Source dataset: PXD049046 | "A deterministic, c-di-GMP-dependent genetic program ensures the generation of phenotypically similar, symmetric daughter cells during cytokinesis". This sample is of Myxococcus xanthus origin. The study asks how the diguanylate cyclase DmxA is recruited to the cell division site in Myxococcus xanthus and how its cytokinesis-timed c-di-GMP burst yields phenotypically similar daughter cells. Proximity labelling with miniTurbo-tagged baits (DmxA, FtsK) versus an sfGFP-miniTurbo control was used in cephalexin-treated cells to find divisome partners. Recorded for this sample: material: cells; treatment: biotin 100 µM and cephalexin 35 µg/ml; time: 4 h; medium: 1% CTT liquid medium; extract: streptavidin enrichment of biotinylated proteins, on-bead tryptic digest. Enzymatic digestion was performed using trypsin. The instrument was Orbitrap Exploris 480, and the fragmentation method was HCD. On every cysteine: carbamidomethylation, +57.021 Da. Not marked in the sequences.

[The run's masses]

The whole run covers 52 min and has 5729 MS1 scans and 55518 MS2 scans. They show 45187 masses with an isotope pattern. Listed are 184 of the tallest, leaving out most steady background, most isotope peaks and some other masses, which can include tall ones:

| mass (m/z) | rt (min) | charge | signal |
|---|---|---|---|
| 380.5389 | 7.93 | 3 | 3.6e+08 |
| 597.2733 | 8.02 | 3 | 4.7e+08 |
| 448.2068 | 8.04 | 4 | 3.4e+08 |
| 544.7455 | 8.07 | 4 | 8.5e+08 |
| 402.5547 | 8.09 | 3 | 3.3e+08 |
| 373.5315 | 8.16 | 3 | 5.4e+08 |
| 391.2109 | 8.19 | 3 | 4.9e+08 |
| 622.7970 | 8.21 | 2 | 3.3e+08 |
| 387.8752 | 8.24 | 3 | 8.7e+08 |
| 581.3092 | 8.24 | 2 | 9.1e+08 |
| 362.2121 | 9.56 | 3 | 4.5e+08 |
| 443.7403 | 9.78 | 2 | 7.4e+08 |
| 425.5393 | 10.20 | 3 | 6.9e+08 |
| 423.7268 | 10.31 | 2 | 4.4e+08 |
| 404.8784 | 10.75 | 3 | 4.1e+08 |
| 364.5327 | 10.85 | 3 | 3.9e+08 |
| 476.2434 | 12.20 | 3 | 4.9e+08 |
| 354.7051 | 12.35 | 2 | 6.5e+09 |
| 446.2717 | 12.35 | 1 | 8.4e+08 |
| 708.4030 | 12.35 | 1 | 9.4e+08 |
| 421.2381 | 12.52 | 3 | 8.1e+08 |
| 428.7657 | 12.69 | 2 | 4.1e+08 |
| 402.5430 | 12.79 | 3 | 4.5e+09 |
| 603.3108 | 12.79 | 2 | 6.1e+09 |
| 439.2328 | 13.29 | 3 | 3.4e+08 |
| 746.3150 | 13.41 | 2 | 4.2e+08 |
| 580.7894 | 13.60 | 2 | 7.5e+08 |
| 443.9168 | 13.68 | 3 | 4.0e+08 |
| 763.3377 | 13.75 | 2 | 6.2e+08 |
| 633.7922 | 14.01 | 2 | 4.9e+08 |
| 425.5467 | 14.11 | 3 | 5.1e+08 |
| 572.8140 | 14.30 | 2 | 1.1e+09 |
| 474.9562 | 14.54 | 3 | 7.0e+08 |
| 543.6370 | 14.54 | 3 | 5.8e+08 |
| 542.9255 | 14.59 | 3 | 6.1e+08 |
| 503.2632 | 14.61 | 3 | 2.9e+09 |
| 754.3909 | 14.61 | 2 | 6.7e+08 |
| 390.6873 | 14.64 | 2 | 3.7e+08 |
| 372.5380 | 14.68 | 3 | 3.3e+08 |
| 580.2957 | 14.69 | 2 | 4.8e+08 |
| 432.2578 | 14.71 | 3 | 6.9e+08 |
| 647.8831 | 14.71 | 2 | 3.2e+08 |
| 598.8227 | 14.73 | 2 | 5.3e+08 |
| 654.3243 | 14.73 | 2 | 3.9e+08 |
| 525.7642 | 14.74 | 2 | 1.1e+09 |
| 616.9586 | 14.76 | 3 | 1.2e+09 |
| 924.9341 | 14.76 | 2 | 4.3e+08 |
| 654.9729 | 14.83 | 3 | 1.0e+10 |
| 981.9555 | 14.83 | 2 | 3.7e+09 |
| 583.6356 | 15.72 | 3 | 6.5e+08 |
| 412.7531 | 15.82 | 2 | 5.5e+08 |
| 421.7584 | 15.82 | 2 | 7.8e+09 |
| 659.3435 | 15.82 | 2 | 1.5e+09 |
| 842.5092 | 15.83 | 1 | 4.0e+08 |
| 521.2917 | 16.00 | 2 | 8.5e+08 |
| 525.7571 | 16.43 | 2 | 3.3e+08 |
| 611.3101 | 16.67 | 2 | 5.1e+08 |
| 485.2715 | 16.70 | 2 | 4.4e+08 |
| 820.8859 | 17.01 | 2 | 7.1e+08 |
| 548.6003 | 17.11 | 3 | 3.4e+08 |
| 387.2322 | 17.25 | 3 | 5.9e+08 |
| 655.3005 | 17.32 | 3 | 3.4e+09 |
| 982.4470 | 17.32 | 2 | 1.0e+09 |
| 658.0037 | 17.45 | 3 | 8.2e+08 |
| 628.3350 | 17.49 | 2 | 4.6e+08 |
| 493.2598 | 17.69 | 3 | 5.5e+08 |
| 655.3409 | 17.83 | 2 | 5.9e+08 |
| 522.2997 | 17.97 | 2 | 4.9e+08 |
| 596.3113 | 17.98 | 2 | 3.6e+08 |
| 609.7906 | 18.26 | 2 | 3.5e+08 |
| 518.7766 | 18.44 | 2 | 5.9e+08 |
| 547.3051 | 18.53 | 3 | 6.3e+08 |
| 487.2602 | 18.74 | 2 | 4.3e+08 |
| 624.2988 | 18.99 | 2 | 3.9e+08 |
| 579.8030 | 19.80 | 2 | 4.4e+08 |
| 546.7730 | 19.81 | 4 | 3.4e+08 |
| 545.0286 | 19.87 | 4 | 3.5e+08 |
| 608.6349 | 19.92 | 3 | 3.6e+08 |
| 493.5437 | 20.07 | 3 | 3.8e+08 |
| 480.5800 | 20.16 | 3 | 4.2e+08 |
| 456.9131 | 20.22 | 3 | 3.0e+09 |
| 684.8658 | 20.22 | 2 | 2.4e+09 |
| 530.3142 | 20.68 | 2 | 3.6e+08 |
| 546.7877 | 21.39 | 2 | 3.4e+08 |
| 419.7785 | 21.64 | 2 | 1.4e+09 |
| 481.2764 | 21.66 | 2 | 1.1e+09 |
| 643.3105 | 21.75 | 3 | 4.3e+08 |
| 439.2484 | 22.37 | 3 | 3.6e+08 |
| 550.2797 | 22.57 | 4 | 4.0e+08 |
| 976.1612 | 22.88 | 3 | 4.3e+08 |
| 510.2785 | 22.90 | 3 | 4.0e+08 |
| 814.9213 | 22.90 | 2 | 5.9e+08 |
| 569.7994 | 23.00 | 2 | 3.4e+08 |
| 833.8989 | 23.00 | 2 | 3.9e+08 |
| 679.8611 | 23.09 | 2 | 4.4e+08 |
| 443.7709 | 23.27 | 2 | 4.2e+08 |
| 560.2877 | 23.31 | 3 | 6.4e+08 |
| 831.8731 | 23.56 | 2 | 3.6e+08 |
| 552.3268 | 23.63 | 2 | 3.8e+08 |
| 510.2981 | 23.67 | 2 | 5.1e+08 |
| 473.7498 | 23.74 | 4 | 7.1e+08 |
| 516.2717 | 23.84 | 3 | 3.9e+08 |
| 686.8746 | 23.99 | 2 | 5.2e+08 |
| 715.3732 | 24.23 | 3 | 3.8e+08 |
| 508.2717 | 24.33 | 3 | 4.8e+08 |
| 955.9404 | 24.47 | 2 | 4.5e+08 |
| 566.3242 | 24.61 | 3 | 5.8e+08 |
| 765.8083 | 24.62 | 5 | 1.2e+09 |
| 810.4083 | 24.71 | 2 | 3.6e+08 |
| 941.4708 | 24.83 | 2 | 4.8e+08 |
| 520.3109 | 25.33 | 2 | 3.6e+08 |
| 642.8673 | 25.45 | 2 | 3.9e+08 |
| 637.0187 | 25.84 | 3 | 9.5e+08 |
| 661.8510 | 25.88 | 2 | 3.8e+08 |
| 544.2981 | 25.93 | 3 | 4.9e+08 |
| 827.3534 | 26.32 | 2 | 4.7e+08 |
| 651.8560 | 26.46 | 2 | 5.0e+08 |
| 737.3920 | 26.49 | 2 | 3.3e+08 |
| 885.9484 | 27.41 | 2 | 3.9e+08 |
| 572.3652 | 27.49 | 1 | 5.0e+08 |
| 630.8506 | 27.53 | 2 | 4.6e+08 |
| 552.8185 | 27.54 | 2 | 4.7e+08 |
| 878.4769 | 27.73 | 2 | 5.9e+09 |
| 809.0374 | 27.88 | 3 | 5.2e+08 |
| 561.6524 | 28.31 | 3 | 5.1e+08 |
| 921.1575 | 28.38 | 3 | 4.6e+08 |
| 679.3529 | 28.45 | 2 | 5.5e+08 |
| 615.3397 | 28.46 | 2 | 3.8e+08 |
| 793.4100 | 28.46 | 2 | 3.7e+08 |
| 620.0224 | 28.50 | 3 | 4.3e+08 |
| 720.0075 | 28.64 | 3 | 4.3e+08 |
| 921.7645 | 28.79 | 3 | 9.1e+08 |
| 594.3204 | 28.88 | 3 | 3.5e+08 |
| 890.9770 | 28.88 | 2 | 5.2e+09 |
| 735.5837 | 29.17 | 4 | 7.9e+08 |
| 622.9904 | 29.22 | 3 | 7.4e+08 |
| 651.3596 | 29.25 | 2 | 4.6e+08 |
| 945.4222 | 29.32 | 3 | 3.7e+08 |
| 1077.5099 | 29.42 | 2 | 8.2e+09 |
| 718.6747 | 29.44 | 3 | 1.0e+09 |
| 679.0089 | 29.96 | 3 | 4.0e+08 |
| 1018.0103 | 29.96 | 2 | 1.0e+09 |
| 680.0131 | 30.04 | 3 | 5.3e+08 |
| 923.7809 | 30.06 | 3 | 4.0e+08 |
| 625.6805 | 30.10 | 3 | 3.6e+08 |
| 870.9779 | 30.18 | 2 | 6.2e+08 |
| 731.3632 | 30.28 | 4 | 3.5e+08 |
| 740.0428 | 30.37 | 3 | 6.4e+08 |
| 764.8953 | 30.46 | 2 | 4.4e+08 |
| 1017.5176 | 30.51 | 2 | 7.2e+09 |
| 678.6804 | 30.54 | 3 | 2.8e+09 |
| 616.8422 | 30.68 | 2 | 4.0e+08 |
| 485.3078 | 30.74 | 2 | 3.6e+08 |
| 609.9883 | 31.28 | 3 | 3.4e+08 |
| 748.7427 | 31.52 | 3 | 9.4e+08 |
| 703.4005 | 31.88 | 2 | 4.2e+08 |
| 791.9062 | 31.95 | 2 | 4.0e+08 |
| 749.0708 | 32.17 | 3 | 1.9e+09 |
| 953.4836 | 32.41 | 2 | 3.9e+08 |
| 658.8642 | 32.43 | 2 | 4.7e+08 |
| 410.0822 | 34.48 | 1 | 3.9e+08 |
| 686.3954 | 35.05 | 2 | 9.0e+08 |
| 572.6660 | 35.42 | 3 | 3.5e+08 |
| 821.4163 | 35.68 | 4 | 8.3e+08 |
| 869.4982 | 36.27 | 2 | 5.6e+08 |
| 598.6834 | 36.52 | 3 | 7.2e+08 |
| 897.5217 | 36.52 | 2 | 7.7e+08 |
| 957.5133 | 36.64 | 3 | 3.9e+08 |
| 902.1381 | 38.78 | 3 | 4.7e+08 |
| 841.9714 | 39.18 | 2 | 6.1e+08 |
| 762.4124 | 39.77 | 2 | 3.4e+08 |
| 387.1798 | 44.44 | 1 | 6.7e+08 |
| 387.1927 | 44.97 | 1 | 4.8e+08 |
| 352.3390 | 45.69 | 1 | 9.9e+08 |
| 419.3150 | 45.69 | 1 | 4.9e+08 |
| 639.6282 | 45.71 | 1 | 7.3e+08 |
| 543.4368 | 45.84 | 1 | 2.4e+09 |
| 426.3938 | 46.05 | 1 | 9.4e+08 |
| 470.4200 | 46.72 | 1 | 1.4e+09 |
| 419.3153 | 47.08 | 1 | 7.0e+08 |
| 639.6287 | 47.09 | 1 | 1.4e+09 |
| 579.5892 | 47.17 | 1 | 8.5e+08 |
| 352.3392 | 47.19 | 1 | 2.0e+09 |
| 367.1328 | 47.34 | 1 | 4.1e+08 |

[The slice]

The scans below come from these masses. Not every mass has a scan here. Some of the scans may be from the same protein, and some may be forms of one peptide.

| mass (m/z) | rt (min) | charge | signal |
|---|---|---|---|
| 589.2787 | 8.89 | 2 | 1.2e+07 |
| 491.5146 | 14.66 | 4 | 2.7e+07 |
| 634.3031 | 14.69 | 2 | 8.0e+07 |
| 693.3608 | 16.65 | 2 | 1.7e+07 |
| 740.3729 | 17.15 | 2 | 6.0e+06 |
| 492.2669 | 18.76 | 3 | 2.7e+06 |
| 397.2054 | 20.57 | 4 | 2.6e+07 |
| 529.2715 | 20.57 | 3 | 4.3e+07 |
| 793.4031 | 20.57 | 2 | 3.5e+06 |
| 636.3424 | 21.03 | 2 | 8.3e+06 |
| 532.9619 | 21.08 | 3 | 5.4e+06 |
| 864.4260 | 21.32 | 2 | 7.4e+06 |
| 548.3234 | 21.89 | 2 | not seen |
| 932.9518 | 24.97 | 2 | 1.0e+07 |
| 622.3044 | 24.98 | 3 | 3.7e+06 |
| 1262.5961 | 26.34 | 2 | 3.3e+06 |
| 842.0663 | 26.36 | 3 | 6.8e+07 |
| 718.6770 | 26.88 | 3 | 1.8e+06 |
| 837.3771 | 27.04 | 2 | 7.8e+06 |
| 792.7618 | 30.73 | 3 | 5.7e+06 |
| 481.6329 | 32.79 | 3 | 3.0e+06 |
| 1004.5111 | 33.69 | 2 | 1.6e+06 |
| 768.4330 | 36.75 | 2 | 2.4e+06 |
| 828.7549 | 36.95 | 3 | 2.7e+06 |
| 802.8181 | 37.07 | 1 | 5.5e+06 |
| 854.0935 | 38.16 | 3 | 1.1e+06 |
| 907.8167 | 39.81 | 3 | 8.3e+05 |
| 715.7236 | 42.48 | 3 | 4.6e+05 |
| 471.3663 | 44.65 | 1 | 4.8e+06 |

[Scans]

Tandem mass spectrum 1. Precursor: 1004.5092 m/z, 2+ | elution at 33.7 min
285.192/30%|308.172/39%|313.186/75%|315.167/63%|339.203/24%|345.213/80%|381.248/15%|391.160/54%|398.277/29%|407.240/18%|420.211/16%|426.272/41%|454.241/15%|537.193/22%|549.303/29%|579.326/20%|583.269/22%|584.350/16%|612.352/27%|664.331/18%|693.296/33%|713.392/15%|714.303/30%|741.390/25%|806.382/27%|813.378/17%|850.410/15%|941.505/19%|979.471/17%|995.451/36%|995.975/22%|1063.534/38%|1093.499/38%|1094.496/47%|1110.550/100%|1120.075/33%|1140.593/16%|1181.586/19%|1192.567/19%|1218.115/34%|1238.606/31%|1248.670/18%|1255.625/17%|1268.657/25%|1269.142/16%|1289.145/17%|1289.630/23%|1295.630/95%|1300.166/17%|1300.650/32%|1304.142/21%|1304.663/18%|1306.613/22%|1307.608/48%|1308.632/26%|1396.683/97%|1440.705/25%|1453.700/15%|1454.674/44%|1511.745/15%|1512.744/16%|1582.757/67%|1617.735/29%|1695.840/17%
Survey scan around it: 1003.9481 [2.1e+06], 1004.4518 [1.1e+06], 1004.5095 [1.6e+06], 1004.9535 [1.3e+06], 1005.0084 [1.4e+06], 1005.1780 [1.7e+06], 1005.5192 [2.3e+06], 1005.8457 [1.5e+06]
Putative peptide: GAALLWTGGAPSLVMYDGTK
P(correct): 0.99
Next best: none close
Peak assignments: 420.21 y4 | 583.27 y5 | 714.30 y6 | 813.38 y7 | 1110.55 y10 | 1181.59 y11 | 1238.61 y12 | 1295.63 y13 | 1396.68 y14 | 1582.76 y15 | 1695.84 y16 | 313.19 b4 | 426.27 b5 | 612.35 b6 | 713.39 b7 | 285.19 a4 | 398.28 a5
Probable second peptide in the scan: QDFYFNVDQWDGFPTK [z=2] - 345.21 y3 | 391.16 b3 | 549.30 y5 | 664.33 y6 | 850.41 y7 | 1093.50 y9 | 1192.57 y10 | 1306.61 y11

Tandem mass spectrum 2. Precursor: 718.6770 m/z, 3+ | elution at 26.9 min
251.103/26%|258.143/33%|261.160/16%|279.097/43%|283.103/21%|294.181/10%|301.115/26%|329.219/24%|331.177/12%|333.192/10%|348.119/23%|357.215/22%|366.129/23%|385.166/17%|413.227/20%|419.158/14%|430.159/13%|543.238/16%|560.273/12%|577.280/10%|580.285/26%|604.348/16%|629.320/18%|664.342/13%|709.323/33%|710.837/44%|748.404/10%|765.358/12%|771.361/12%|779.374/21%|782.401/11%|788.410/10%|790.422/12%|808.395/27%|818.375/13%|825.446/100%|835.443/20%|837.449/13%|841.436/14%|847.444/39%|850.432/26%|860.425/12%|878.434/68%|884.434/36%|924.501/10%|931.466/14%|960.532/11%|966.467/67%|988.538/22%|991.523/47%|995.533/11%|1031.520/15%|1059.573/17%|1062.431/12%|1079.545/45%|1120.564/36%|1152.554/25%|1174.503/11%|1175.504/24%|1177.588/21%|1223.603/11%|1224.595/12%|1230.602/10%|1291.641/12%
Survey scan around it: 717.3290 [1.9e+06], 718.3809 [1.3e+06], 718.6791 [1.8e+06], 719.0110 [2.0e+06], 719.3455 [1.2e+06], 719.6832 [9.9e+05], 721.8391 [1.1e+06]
Putative peptide: YDSAPATDGSGTALGWTVAWK
P(correct): 0.90
Next best: none close
Peak assignments: 333.19 y2 | 604.35 y5 | 790.42 y6 | 847.44 y7 | 960.53 y8 | 279.10 b2 | 366.13 b3 | 850.43 y17-H2O++ | 348.12 b3-H2O | 419.16 b4-H2O | 251.10 a2

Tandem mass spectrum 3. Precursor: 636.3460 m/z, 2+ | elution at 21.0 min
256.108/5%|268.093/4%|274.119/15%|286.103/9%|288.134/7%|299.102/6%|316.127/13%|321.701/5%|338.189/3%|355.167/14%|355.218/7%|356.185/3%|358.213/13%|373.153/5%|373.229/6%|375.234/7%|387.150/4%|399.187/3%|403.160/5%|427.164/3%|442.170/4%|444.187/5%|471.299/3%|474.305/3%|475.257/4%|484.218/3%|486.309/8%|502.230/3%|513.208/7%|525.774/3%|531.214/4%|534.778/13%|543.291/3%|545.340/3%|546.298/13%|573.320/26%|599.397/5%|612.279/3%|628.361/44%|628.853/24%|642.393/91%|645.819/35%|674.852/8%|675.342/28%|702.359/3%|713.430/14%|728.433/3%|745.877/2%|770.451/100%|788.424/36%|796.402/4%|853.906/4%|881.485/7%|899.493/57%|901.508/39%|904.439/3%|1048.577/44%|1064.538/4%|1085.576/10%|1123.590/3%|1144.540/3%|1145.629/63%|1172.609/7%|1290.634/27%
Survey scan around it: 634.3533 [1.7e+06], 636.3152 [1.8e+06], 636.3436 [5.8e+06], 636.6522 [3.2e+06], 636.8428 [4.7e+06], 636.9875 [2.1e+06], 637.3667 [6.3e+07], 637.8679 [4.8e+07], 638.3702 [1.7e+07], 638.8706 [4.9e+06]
Putative peptide: VSWEGAPAVTVR
P(correct): 0.90
Next best: none close
Peak assignments: 375.23 y3 | 474.31 y4 | 545.34 y5 | 642.39 y6 | 321.70 y6++ | 713.43 y7 | 770.45 y8 | 899.49 y9 | 1085.58 y10 | 543.29 y10++ | 1172.61 y11 | 502.23 b4 | 358.21 y3-NH3 | 881.49 y9-H2O | 534.78 y10-NH3++ | 484.22 b4-H2O | 612.28 b6-H2O | 373.15 WEG internal | 403.16 SWE internal | 444.19 WEGA internal

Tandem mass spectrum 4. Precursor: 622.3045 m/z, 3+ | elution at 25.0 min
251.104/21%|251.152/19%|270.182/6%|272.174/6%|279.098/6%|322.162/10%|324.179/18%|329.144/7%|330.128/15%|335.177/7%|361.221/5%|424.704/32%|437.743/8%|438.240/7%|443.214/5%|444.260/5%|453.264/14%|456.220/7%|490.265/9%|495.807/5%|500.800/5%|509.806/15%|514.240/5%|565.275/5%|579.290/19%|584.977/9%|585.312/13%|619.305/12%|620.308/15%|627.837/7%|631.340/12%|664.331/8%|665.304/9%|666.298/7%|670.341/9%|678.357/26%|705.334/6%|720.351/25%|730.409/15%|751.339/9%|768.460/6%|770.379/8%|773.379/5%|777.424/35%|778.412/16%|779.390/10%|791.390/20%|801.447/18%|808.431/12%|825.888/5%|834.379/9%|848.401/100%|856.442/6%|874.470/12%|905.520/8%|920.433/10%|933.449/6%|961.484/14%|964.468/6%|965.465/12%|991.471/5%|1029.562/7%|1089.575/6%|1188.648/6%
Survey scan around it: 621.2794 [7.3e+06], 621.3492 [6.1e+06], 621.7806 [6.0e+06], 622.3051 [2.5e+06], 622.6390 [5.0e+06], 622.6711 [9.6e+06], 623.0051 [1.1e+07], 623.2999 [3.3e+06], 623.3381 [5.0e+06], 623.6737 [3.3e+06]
Putative peptide: QLTMLSAEAEATEESVR
P(correct): 0.90
Next best: none close
Peak assignments: 361.22 y3 | 490.27 y4 | 619.31 y5 | 720.35 y6 | 791.39 y7 | 920.43 y8 | 991.47 y9 | 773.38 y7-H2O
Probable second peptide in the scan: IHDNVVVKIPMGVEGMK [z=3] - 251.15 b2 | 335.18 y3 | 579.29 b5 | 620.31 y6 | 678.36 b6 | 777.42 b7 | 848.40 y8 | 905.52 b8 | 961.48 y9 | 1089.58 y10 | 1188.65 y11

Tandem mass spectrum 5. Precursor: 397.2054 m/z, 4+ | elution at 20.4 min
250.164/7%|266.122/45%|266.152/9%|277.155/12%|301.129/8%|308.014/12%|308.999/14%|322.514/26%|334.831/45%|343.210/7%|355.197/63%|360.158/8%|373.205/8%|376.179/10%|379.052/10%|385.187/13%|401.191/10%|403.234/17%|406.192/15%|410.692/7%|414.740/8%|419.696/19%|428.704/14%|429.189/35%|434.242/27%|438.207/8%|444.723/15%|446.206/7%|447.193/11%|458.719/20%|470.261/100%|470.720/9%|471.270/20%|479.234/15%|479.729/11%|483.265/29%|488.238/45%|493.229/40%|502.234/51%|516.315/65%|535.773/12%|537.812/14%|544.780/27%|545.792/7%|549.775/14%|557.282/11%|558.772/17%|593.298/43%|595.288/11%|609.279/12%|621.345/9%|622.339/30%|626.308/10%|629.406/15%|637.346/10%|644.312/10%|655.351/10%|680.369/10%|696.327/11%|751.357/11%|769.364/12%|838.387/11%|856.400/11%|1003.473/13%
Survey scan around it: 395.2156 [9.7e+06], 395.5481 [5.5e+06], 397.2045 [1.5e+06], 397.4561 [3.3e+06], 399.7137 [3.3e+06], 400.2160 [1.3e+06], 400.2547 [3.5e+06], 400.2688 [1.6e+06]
Putative peptide: GAHYKPDFSLPEPK
P(correct): 0.99
Next best: none close
Peak assignments: 373.21 y3 | 470.26 y4 | 266.12 b3 | 429.19 b4 | 557.28 b5 | 769.36 b7 | 385.19 b7++ | 458.72 b8++ | 1003.47 b9 | 502.23 b9++ | 558.77 b10++ | 355.20 y3-H2O | 751.36 b7-H2O | 376.18 b7-H2O++ | 493.23 b9-H2O++ | 549.78 b10-H2O++ | 401.19 a4

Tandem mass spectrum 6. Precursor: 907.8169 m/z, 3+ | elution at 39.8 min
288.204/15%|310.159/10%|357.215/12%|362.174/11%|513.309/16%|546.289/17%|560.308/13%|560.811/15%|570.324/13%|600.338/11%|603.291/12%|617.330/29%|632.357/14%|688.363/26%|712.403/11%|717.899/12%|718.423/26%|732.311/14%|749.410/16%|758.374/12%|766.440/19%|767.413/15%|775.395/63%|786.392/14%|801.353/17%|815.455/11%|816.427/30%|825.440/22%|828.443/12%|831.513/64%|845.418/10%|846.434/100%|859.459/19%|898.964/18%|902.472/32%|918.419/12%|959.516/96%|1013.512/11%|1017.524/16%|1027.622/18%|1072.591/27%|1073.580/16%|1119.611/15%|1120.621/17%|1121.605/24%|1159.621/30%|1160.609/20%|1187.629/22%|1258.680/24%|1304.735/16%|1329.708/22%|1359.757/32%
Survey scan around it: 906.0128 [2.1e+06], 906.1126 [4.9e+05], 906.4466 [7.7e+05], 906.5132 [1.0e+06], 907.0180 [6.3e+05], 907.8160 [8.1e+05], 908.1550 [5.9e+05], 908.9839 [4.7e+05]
Putative peptide: APHLTVVIPVYNEESIIASAAEELR
P(correct): 0.99
Next best: none close
Peak assignments: 288.20 y2 | 546.29 y4 | 617.33 y5 | 688.36 y6 | 775.40 y7 | 846.43 y8 | 959.52 y9 | 1072.59 y10 | 1159.62 y11 | 718.42 b7 | 831.51 b8 | 1027.62 b10 | 1304.74 b12 | 825.44 b15++ | 758.37 y7-NH3 | 816.43 b15-H2O++

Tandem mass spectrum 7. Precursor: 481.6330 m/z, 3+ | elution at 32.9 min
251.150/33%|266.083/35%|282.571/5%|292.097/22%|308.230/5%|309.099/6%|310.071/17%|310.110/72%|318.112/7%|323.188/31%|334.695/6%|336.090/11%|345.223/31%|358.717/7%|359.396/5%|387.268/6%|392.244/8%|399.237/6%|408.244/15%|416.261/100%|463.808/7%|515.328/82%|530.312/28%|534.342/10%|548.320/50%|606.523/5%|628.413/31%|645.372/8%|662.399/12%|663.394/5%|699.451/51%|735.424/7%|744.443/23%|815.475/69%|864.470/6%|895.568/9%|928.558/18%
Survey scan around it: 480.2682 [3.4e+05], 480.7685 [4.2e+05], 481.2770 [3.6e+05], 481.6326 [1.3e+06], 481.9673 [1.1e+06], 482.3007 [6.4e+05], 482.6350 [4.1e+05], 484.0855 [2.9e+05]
Putative peptide: LHPSLPVALVALGR
P(correct): 0.99
Next best: none close
Peak assignments: 345.22 y3 | 416.26 y4 | 515.33 y5 | 628.41 y6 | 699.45 y7 | 895.57 y9 | 251.15 b2 | 548.32 b5 | 645.37 b6 | 323.19 b6++ | 744.44 b7 | 815.48 b8 | 408.24 b8++ | 928.56 b9 | 399.24 y4-NH3 | 530.31 b5-H2O

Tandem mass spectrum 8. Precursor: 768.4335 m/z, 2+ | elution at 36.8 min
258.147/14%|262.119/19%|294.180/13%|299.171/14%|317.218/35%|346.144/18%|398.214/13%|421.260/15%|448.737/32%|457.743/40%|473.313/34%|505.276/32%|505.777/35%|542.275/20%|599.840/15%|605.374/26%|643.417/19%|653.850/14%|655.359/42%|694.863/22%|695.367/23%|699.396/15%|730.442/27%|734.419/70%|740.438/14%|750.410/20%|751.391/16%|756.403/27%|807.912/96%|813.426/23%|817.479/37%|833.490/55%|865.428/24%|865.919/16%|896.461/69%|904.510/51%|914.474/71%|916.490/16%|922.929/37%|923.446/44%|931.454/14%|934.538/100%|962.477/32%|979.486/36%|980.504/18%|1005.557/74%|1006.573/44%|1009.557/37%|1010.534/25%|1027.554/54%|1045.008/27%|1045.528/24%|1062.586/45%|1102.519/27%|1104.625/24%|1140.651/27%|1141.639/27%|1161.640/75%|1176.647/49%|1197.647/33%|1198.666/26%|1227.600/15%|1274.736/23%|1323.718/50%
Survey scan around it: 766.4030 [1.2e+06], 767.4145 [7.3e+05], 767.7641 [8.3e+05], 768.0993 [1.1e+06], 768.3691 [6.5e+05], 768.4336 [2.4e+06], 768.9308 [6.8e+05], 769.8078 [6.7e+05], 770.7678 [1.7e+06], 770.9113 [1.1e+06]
Putative peptide: LVFNQTVEALFVR
P(correct): 0.99
Next best: none close
Peak assignments: 421.26 y3 | 605.37 y5 | 734.42 y6 | 833.49 y7 | 934.54 y8 | 1062.59 y9 | 1176.65 y10 | 1323.72 y11 | 653.85 y11-NH3++ | 914.47 b8-NH3
Probable second peptide in the scan: HGIYALTGTIIGVTSSSAVGVAVK [z=3] - 317.22 y3 | 473.31 y5 | 542.28 b5 | 643.42 y7 | 655.36 b6 | 756.40 b7 | 813.43 b8 | 817.48 y9 | 904.51 y10 | 1005.56 y11 | 1027.55 b10 | 1104.63 y12 | 1140.65 b11 | 1274.74 y14

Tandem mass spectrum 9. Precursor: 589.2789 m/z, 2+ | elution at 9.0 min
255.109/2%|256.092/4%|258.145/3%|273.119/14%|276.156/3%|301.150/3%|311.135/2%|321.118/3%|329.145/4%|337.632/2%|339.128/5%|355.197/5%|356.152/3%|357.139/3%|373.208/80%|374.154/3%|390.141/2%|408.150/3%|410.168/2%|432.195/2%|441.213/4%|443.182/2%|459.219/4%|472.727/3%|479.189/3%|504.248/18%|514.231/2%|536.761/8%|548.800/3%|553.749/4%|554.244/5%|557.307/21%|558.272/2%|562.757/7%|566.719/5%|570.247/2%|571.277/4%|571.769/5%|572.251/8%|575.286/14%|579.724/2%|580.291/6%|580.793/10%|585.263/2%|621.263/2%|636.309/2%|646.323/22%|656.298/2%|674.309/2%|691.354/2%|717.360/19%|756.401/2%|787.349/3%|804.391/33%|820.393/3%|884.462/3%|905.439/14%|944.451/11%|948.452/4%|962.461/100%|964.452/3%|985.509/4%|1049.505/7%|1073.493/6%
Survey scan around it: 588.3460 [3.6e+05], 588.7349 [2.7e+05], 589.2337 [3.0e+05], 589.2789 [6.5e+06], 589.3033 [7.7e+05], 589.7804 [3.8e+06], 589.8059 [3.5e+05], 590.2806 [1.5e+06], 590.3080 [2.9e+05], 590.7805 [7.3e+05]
Putative peptide: SQGTSAAAMPEK
P(correct): 0.99
Next best: none close
Peak assignments: 276.16 y2 | 373.21 y3 | 504.25 y4 | 575.29 y5 | 646.32 y6 | 717.36 y7 | 804.39 y8 | 905.44 y9 | 962.46 y10 | 273.12 b3 | 674.31 b8 | 258.15 y2-H2O | 355.20 y3-H2O | 944.45 y10-H2O | 472.73 y10-H2O++ | 1073.49 y11-NH3 | 536.76 y11-H2O++ | 255.11 b3-H2O | 256.09 b3-NH3 | 357.14 b4-NH3 | 585.26 b7-H2O | 656.30 b8-H2O | 301.15 SAAA internal
Probable second peptide in the scan: KTQEAM[+15.9949]NAIR [z=2] - 691.35 y6 | 820.39 y7 | 948.45 y8 | 1049.51 y9

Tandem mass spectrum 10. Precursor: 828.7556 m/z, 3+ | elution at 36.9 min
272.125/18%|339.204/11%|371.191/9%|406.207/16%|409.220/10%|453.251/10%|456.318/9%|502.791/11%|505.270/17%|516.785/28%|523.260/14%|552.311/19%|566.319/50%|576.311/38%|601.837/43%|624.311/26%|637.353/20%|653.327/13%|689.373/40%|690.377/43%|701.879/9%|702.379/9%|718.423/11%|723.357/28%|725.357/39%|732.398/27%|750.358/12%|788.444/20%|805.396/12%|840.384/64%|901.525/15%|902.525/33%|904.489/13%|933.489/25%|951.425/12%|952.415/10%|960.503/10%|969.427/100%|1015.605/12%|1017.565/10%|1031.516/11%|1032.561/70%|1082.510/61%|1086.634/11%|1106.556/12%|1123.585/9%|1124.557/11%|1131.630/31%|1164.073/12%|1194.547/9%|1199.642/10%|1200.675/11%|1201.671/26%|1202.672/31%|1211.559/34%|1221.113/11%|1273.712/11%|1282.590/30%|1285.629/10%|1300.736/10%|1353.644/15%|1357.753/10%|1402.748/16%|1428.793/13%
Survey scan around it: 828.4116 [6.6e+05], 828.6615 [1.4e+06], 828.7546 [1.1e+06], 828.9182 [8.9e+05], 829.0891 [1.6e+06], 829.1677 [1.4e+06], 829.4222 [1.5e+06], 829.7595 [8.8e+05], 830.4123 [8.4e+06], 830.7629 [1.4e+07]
Putative peptide: GAWISHAPLVVAAELEDTTNYAR
P(correct): 0.99
Next best: none close
Peak assignments: 409.22 y3 | 523.26 y4 | 624.31 y5 | 725.36 y6 | 840.38 y7 | 969.43 y8 | 1082.51 y9 | 1211.56 y10 | 1282.59 y11 | 723.36 b7 | 933.49 b9 | 1032.56 b10 | 516.79 b10++ | 1131.63 b11 | 566.32 b11++ | 1202.67 b12 | 601.84 b12++ | 1273.71 b13 | 637.35 b13++ | 1402.75 b14 | 701.88 b14++ | 951.43 y8-H2O | 272.13 AAE internal | 371.19 VAAE internal | 702.38 b14++ isotope
Probable second peptide in the scan: LLAGVDAILVPGGFGVR [z=2] - 689.37 y7 | 788.44 y8 | 901.53 y9 | 1200.68 y12

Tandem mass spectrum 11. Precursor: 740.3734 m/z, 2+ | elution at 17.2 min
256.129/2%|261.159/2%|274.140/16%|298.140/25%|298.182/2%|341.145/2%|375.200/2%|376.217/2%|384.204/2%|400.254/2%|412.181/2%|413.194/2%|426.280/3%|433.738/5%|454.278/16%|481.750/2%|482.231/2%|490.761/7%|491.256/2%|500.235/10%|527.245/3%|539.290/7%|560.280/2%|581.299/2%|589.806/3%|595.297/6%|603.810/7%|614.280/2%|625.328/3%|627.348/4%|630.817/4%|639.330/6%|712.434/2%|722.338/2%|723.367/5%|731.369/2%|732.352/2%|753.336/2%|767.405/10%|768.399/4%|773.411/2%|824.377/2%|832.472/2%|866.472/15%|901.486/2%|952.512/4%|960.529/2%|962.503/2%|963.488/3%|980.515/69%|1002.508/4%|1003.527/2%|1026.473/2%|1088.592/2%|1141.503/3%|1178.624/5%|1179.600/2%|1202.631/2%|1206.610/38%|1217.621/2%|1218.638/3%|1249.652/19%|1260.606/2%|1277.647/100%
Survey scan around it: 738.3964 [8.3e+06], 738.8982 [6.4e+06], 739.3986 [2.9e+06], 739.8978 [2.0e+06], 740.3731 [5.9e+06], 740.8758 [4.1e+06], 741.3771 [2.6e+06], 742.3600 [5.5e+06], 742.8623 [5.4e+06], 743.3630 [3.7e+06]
Putative peptide: no peptide assigned

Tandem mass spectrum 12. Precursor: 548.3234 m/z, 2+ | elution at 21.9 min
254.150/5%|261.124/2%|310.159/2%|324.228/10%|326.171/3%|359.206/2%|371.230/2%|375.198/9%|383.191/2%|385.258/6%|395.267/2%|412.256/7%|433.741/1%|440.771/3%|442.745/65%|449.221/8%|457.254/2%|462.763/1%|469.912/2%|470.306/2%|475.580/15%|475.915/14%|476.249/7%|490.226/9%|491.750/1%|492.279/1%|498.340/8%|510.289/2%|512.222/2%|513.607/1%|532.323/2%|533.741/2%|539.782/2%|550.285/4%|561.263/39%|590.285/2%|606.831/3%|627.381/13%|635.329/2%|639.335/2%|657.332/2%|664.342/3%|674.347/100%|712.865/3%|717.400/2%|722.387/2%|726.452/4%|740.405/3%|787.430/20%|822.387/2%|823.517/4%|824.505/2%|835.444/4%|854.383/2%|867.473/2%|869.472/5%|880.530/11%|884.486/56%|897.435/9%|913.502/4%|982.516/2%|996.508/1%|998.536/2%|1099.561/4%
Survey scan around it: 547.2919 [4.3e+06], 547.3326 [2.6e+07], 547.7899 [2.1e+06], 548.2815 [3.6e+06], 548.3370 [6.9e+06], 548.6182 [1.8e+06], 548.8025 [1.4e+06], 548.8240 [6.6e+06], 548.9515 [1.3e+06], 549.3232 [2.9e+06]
Putative peptide: LLEILTHEK
P(correct): 0.25
Next best: none close
Peak assignments: 869.47 y7
Probable second peptide in the scan: SEGPVELPLR [z=2] - 385.26 y3 | 498.34 y4 | 627.38 y5 | 726.45 y6 | 880.53 y8

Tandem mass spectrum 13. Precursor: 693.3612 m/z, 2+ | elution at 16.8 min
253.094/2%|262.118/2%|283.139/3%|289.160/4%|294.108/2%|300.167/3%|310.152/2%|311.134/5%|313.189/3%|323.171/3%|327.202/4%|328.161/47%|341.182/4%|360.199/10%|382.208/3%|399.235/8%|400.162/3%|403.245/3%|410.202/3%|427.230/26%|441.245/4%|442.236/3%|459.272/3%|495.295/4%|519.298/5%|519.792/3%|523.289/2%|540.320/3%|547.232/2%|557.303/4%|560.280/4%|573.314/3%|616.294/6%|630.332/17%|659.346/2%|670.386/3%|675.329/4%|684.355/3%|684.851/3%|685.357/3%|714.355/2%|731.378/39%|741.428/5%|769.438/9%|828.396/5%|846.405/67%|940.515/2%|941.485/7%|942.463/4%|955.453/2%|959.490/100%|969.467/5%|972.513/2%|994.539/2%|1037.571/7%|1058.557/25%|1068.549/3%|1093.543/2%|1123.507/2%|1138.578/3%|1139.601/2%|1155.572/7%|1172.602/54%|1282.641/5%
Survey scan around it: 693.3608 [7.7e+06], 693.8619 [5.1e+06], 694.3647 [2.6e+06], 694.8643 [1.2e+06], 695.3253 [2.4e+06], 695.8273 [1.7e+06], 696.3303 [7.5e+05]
Putative peptide: NVNVLDTGNVANR
P(correct): 0.99
Next best: none close
Peak assignments: 289.16 y2 | 360.20 y3 | 459.27 y4 | 573.31 y5 | 630.33 y6 | 731.38 y7 | 846.41 y8 | 959.49 y9 | 1058.56 y10 | 1172.60 y11 | 328.16 b3 | 427.23 b4 | 714.36 y7-NH3 | 828.40 y8-H2O | 941.49 y9-H2O | 942.46 y9-NH3 | 1155.57 y11-NH3 | 310.15 b3-H2O | 311.13 b3-NH3 | 410.20 b4-NH3 | 523.29 b5-NH3 | 300.17 a3 | 399.24 a4 | 684.36 prec-H2O++ | 684.85 prec-NH3++ | 313.19 VNV internal | 327.20 NVL internal | 685.36 prec-NH3++ isotope

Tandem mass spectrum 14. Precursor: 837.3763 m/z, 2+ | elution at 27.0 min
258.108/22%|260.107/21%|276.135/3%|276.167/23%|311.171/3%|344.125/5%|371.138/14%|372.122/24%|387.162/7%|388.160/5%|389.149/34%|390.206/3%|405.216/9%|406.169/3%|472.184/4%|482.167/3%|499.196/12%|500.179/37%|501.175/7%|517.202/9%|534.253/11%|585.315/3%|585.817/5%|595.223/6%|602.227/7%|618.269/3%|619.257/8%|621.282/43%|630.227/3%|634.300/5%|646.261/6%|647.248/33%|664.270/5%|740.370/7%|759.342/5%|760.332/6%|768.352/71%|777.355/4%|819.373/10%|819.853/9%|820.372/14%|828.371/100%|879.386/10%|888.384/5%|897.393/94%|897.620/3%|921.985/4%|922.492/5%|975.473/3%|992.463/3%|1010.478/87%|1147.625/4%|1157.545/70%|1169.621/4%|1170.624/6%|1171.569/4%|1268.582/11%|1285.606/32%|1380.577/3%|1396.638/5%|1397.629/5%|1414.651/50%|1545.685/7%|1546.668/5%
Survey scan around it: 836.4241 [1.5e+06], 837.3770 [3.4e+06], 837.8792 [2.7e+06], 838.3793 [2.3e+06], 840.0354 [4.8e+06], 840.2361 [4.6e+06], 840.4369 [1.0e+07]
Putative peptide: QMEQFLEFSEETR
P(correct): 0.99
Next best: none close
Peak assignments: 276.17 y2 | 534.25 y4 | 621.28 y5 | 768.35 y6 | 897.39 y7 | 1010.48 y8 | 1157.55 y9 | 1285.61 y10 | 1414.65 y11 | 1545.69 y12 | 260.11 b2 | 389.15 b3 | 517.20 b4 | 664.27 b5 | 777.36 b6 | 879.39 y7-H2O | 992.46 y8-H2O | 1268.58 y10-NH3 | 634.30 y10-H2O++ | 1396.64 y11-H2O | 1397.63 y11-NH3 | 371.14 b3-H2O | 372.12 b3-NH3 | 499.20 b4-H2O | 500.18 b4-NH3 | 646.26 b5-H2O | 647.25 b5-NH3 | 759.34 b6-H2O | 760.33 b6-NH3 | 888.38 b7-H2O | 1380.58 b11-H2O | 828.37 prec-H2O++ | 258.11 EQ internal | 276.14 QF internal

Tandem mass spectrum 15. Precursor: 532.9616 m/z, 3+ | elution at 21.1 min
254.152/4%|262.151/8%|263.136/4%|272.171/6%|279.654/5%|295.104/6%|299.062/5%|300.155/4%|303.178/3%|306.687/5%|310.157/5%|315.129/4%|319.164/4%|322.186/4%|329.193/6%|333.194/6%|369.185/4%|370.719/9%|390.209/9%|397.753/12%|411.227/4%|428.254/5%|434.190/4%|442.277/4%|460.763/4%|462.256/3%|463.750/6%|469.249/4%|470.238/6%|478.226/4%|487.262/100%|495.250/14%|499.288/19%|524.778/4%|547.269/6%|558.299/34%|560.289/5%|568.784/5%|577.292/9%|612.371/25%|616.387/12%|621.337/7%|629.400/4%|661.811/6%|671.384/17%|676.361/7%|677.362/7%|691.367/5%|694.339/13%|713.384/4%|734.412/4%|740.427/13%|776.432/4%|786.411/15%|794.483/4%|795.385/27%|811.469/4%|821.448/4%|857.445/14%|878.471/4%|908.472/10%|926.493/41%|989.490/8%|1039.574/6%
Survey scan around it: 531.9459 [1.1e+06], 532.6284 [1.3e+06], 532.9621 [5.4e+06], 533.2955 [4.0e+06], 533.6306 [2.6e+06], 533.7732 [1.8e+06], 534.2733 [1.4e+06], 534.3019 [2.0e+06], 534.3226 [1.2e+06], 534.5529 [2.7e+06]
Putative peptide: KALDALQADLAPSQR
P(correct): 0.99
Next best: none close
Peak assignments: 303.18 y2 | 390.21 y3 | 487.26 y4 | 558.30 y5 | 279.65 y5++ | 671.38 y6 | 786.41 y7 | 857.45 y8 | 428.25 b4 | 499.29 b5 | 612.37 b6 | 306.69 b6++ | 740.43 b7 | 370.72 b7++ | 811.47 b8 | 926.49 b9 | 463.75 b9++ | 1039.57 b10 | 469.25 y4-H2O | 470.24 y4-NH3 | 411.23 b4-NH3 | 908.47 b9-H2O | 300.16 ALD internal | 315.13 QAD internal
Probable second peptide in the scan: SAITFIDGDK [z=2] - 319.16 y3 | 434.19 y4 | 547.27 y5 | 694.34 y6 | 795.39 y7

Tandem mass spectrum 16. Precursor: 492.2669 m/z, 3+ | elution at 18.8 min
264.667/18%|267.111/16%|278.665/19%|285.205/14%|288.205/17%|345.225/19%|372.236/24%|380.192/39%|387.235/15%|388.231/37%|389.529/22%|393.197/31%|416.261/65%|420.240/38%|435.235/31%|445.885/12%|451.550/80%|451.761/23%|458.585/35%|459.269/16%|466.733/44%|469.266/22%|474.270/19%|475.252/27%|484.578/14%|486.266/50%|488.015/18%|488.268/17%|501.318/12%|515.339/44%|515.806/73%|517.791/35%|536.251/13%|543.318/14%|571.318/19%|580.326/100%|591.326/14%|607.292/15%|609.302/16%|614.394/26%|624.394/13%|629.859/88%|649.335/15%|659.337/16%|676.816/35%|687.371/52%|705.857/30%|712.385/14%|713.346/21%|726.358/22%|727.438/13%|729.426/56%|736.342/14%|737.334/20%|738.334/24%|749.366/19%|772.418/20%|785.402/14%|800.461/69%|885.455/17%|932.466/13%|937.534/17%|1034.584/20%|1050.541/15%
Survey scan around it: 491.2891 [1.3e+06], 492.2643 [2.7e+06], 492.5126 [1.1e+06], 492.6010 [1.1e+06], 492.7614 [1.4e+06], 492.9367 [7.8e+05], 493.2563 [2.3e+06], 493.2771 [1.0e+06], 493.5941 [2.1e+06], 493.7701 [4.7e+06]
Putative peptide: TDVEKELTDLRR
P(correct): 0.99
Next best: none close
Peak assignments: 387.24 y6++ | 451.76 y7++ | 515.81 y8++ | 580.33 y9++ | 629.86 y10++ | 420.24 y10+++ | 687.37 y11++ | 458.59 y11+++ | 571.32 y9-H2O++ | 486.27 prec-H2O+++
Probable second peptide in the scan: RKSPSGGDFPHADVVAVAR [z=4] - 285.21 b2 | 345.23 y3 | 372.24 b3 | 416.26 y4 | 614.39 y6 | 729.43 y7 | 800.46 y8

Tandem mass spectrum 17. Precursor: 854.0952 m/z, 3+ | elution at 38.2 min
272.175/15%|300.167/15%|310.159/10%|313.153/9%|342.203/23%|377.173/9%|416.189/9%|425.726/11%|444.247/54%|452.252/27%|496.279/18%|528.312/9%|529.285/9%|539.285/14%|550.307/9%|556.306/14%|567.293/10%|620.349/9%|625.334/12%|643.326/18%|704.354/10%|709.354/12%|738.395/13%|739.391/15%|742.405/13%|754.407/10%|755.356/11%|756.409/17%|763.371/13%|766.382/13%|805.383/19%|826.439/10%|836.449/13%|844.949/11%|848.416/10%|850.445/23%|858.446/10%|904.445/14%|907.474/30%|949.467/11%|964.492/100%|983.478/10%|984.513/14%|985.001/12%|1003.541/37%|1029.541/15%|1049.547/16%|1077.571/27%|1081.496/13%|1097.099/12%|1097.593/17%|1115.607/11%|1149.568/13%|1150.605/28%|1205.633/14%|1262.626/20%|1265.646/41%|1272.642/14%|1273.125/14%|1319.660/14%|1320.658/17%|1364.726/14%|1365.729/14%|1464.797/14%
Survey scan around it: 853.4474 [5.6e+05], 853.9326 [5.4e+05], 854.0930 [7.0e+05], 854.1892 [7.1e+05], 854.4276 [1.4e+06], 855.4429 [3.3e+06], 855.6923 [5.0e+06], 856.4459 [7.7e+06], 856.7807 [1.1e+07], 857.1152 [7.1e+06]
Putative peptide: LGANSLLSCIYSGM[+15.9949]IGGPAMVSFAK
P(correct): 0.90
Next best: none close
Peak assignments: 452.25 y4 | 850.45 y8 | 425.73 y8++ | 907.47 y9 | 964.49 y10 | 1077.57 y11 | 539.29 y11++ | 766.38 y15++ | 556.31 b6 | 1029.54 b10 | 739.39 b8-NH3 | 1262.63 b12-NH3 | 528.31 a6 | 848.42 prec-NH3+++
Probable second peptide in the scan: IEVVDFPAFIVVDDK [z=2] - 342.20 b3 | 1003.54 y9 | 1150.61 y10 | 1265.65 y11

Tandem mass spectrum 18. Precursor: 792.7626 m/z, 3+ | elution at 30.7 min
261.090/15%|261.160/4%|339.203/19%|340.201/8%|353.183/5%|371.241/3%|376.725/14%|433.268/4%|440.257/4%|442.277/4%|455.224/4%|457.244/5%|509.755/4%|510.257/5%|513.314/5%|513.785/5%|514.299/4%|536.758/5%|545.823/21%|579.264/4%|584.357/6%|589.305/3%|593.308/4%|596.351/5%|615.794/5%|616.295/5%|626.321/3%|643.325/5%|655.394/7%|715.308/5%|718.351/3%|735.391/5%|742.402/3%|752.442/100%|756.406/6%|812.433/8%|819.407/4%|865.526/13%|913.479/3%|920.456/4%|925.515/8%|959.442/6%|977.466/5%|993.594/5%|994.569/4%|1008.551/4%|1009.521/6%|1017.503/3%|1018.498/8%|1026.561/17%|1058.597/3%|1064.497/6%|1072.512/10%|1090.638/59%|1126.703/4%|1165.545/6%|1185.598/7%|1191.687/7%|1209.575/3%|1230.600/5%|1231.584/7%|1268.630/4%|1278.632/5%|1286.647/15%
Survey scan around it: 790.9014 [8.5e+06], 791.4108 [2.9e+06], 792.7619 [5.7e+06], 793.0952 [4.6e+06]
Putative peptide: MEPNKDPFLLTPQLPAAAAPVR
P(correct): 0.99
Next best: none close
Peak assignments: 371.24 y3 | 442.28 y4 | 513.31 y5 | 584.36 y6 | 655.39 y7 | 752.44 y8 | 376.73 y8++ | 865.53 y9 | 433.27 y9++ | 993.59 y10 | 1090.64 y11 | 545.82 y11++ | 1191.69 y12 | 596.35 y12++ | 1058.60 y20++ | 261.09 b2 | 715.31 b6 | 1072.51 b9 | 536.76 b9++ | 1185.60 b10 | 593.31 b10++ | 1286.65 b11 | 1268.63 b11-H2O | 261.16 FL internal | 339.20 PQL internal | 340.20 PNK internal | 455.22 PNKD internal

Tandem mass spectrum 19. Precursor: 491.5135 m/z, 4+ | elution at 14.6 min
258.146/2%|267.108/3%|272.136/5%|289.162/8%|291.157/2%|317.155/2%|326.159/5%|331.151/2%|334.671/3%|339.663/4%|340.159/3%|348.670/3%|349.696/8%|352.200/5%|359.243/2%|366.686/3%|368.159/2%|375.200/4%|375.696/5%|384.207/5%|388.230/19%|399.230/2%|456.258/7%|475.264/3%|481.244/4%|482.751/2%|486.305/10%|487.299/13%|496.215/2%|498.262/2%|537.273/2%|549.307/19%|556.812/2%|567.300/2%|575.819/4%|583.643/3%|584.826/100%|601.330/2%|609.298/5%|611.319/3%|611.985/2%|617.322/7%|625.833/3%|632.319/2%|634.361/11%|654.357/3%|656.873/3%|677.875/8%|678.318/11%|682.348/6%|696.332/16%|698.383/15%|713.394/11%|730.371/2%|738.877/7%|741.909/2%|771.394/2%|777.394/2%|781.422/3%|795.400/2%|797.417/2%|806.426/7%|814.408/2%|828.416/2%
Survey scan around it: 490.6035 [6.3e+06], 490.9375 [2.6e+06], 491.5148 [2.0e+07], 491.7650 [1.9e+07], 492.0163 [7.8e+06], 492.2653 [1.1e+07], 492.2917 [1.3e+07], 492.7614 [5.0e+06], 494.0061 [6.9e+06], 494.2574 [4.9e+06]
Putative peptide: LTHEQSVAIRDPEVVNR
P(correct): 0.99
Next best: none close
Peak assignments: 289.16 y2 | 388.23 y3 | 487.30 y4 | 713.39 y6 | 828.42 y7 | 549.31 y9++ | 584.83 y10++ | 634.36 y11++ | 677.88 y12++ | 741.91 y13++ | 806.43 y14++ | 583.64 y15+++ | 617.32 y16+++ | 352.20 b3 | 481.24 b4 | 609.30 b5 | 696.33 b6 | 348.67 b6++ | 795.40 b7 | 625.83 b11++ | 738.88 b13++ | 272.14 y2-NH3 | 575.82 y10-H2O++ | 797.42 y14-H2O++ | 678.32 b6-H2O | 339.66 b6-H2O++ | 340.16 b6-NH3++ | 777.39 b7-H2O | 258.15 SVA internal | 267.11 HE internal | 368.16 THE internal | 456.26 AIRD internal | 496.22 THEQ internal

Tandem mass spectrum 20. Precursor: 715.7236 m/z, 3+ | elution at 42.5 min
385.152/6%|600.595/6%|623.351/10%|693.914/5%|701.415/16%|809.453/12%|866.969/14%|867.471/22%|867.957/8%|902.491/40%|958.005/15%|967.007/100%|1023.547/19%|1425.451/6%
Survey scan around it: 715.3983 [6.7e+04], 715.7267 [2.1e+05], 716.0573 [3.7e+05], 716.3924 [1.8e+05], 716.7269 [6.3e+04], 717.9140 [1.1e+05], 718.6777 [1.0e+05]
Putative peptide: VLEADSEPRLDALLTSFLR
P(correct): 0.90
Next best: none close
Peak assignments: 623.35 y5 | 701.42 y12++ | 809.45 y14++ | 866.97 y15++ | 902.49 y16++ | 967.01 y17++ | 1023.55 y18++ | 958.01 y17-H2O++ | 867.47 y15++ isotope

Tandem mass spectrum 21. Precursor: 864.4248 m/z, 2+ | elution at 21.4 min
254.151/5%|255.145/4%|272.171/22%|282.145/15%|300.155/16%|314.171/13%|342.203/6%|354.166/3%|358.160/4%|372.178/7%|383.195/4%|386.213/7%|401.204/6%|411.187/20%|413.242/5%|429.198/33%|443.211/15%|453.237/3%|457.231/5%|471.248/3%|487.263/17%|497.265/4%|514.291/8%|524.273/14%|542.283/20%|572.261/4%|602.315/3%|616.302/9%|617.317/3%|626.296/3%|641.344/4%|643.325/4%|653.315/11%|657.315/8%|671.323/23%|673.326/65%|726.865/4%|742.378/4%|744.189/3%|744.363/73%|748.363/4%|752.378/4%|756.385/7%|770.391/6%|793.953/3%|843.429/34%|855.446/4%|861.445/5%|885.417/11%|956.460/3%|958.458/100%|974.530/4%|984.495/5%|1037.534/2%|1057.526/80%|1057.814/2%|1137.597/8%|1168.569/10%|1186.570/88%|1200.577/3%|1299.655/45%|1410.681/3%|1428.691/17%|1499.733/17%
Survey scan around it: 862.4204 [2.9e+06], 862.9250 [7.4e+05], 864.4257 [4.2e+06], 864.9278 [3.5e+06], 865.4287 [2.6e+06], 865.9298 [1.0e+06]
Putative peptide: EVAELEVDVAGETNPR
P(correct): 0.99
Next best: none close
Peak assignments: 272.17 y2 | 386.21 y3 | 487.26 y4 | 616.30 y5 | 673.33 y6 | 744.36 y7 | 843.43 y8 | 958.46 y9 | 1057.53 y10 | 1186.57 y11 | 1299.66 y12 | 1428.69 y13 | 1499.73 y14 | 300.16 b3 | 429.20 b4 | 542.28 b5 | 671.32 b6 | 770.39 b7 | 885.42 b8 | 984.50 b9 | 255.15 y2-NH3 | 1168.57 y11-H2O | 1410.68 y13-H2O | 282.15 b3-H2O | 411.19 b4-H2O | 524.27 b5-H2O | 653.32 b6-H2O | 752.38 b7-H2O | 401.20 a4 | 643.33 a6 | 314.17 AEL internal | 342.20 LEV internal | 354.17 ELE-H2O internal | 372.18 ELE internal | 413.24 VAEL internal | 443.21 AELE internal | 457.23 LEVD internal | 471.25 ELEV internal

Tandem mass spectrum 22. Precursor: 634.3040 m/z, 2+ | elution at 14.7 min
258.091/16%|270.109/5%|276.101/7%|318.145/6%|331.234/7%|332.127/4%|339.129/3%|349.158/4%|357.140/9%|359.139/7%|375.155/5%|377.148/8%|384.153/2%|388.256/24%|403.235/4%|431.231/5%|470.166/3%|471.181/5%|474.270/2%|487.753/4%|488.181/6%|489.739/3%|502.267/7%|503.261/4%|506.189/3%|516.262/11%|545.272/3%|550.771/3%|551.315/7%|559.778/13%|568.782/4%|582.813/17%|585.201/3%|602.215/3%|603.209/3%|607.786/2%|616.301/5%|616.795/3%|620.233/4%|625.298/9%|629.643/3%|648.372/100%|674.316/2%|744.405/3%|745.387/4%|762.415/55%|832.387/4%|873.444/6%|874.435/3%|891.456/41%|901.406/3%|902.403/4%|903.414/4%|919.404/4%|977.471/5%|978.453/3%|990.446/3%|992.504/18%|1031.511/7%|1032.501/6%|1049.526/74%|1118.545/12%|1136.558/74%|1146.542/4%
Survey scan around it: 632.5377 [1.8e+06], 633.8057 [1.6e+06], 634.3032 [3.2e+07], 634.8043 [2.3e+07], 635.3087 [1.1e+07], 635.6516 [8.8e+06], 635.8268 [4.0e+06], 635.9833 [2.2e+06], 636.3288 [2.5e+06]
Putative peptide: MSGTENPYGLAK
P(correct): 0.99
Next best: none close
Peak assignments: 331.23 y3 | 388.26 y4 | 551.32 y5 | 648.37 y6 | 762.42 y7 | 891.46 y8 | 992.50 y9 | 1049.53 y10 | 1136.56 y11 | 568.78 y11++ | 276.10 b3 | 377.15 b4 | 506.19 b5 | 620.23 b6 | 745.39 y7-NH3 | 873.44 y8-H2O | 874.44 y8-NH3 | 487.75 y9-H2O++ | 1031.51 y10-H2O | 1032.50 y10-NH3 | 516.26 y10-H2O++ | 1118.55 y11-H2O | 559.78 y11-H2O++ | 258.09 b3-H2O | 359.14 b4-H2O | 488.18 b5-H2O | 603.21 b6-NH3 | 625.30 prec-H2O++ | 318.15 PYG internal | 431.23 PYGL internal | 502.27 PYGLA internal

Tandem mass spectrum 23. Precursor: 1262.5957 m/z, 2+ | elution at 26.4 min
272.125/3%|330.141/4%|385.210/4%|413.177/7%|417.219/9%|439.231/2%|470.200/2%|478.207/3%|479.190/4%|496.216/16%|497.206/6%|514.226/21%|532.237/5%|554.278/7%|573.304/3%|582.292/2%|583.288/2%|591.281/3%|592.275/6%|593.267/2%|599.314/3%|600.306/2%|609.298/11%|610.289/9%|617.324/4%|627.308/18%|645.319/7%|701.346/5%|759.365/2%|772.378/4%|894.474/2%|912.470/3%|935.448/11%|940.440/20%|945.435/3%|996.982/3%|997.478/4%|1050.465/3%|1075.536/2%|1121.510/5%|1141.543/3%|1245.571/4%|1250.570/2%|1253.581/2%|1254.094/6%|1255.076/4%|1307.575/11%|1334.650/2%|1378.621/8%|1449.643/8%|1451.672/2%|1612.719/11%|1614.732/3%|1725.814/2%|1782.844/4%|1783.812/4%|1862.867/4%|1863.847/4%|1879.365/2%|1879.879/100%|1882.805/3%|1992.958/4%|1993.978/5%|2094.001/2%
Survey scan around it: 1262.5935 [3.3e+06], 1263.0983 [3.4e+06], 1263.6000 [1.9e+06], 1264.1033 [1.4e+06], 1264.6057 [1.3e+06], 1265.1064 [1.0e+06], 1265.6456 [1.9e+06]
Putative peptide: NQSTTIPGLYAAGEADYAFHGANR
P(correct): 0.99
Next best: none close
Peak assignments: 417.22 y4 | 554.28 y5 | 701.35 y6 | 772.38 y7 | 935.45 y8 | 1050.47 y9 | 1121.51 y10 | 1250.57 y11 | 1307.58 y12 | 1378.62 y13 | 1449.64 y14 | 1612.72 y15 | 1725.81 y16 | 1879.88 y18 | 940.44 y18++ | 1992.96 y19 | 996.98 y19++ | 2094.00 y20 | 1141.54 y22++ | 330.14 b3 | 532.24 b5 | 645.32 b6 | 912.47 b9 | 1075.54 b10 | 1862.87 y18-NH3 | 413.18 b4-H2O | 514.23 b5-H2O | 627.31 b6-H2O | 894.47 b9-H2O | 617.32 a6 | 1253.58 prec-H2O++ | 1254.09 prec-NH3++ | 497.21 DYAF internal | 573.30 PGLYAA internal | 997.48 y19++ isotope | 1993.98 y19 isotope

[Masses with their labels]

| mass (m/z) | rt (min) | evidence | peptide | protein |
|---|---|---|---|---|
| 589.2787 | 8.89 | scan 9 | SQGTSAAAMPEK | sdhA |
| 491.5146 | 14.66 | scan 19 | LTHEQSVAIRDPEVVNR | Uncharacterized protein (A0A7Y4MRR7) |
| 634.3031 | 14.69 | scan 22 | MSGTENPYGLAK | sdhA |
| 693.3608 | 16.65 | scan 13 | NVNVLDTGNVANR | sdhA |
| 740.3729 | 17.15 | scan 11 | unknown | - |
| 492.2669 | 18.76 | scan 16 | TDVEKELTDLRR | Tetratricopeptide repeat protein (A0A7Y4MUU7) |
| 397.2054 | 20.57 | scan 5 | GAHYKPDFSLPEPK | sdhA |
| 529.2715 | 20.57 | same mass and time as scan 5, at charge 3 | GAHYKPDFSLPEPK | sdhA |
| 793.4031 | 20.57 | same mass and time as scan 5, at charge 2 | GAHYKPDFSLPEPK | sdhA |
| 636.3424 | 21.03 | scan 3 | VSWEGAPAVTVR | Uncharacterized protein (A0AAE6G3U6) |
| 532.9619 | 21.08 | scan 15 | KALDALQADLAPSQR | Uncharacterized protein (A0A7Y4MRR7) |
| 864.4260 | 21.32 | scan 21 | EVAELEVDVAGETNPR | Uncharacterized protein (A0A7Y4MRR7) |
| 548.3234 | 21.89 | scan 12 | LLEILTHEK (only a guess) | Phosphomannomutase/phosphoglucomutase (A0A4Y6CH81), if the peptide is right |
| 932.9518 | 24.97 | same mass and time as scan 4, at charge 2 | QLTMLSAEAEATEESVR | Uncharacterized protein (A0A7Y4MRR7) |
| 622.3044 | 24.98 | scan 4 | QLTMLSAEAEATEESVR | Uncharacterized protein (A0A7Y4MRR7) |
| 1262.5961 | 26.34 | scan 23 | NQSTTIPGLYAAGEADYAFHGANR | sdhA |
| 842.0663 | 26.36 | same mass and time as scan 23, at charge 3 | NQSTTIPGLYAAGEADYAFHGANR | sdhA |
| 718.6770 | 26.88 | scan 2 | YDSAPATDGSGTALGWTVAWK | Streptavidin (P22629) of Streptomyces avidinii, a contaminant |
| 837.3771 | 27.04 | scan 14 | QMEQFLEFSEETR | Uncharacterized protein (A0A7Y4MRR7) |
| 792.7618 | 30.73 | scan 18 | MEPNKDPFLLTPQLPAAAAPVR | Uncharacterized protein (A0AAE6G3U6) |
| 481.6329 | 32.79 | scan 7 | LHPSLPVALVALGR | Uncharacterized protein (A0AAE6G3U6) |
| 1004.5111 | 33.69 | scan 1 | GAALLWTGGAPSLVMYDGTK | Uncharacterized protein (A0AAE6G3U6) |
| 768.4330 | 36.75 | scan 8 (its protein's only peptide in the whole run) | LVFNQTVEALFVR | DUF2378 family protein (A0A4Y6B5P9) (rests on one peptide) |
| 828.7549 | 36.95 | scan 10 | GAWISHAPLVVAAELEDTTNYAR | Uncharacterized protein (A0AAE6G3U6) |
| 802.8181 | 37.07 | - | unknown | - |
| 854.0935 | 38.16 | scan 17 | LGANSLLSCIYSGM[+15.9949]IGGPAMVSFAK | sdhA |
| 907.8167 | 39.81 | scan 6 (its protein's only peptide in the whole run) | APHLTVVIPVYNEESIIASAAEELR | Glycosyl transferase family 2 (A0AAE6KRI0) (rests on one peptide) |
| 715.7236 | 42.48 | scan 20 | VLEADSEPRLDALLTSFLR | Uncharacterized protein (A0A7Y4MRR7) |
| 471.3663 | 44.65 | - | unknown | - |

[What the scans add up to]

- Scans 1, 3, 7, 10 and 18: 5 peptides of Uncharacterized protein (BHS09_27870, A0AAE6G3U6). These scans cover residues 1-22, 126-148, 234-247, 268-279 and 337-356 of its 383 residues.
- Scans 4, 14, 15, 19, 20 and 21: 6 peptides of Uncharacterized protein (HNV28_16240, A0A7Y4MRR7). These scans cover residues 74-88, 113-131, 154-169 and 211-257 of its 267 residues.
- Scans 5, 9, 13, 17, 22 and 23: 6 peptides of succinate dehydrogenase (sdhA, Q1D6J1). These scans cover residues 392-452, 471-482, 517-529 and 559-572 of its 626 residues.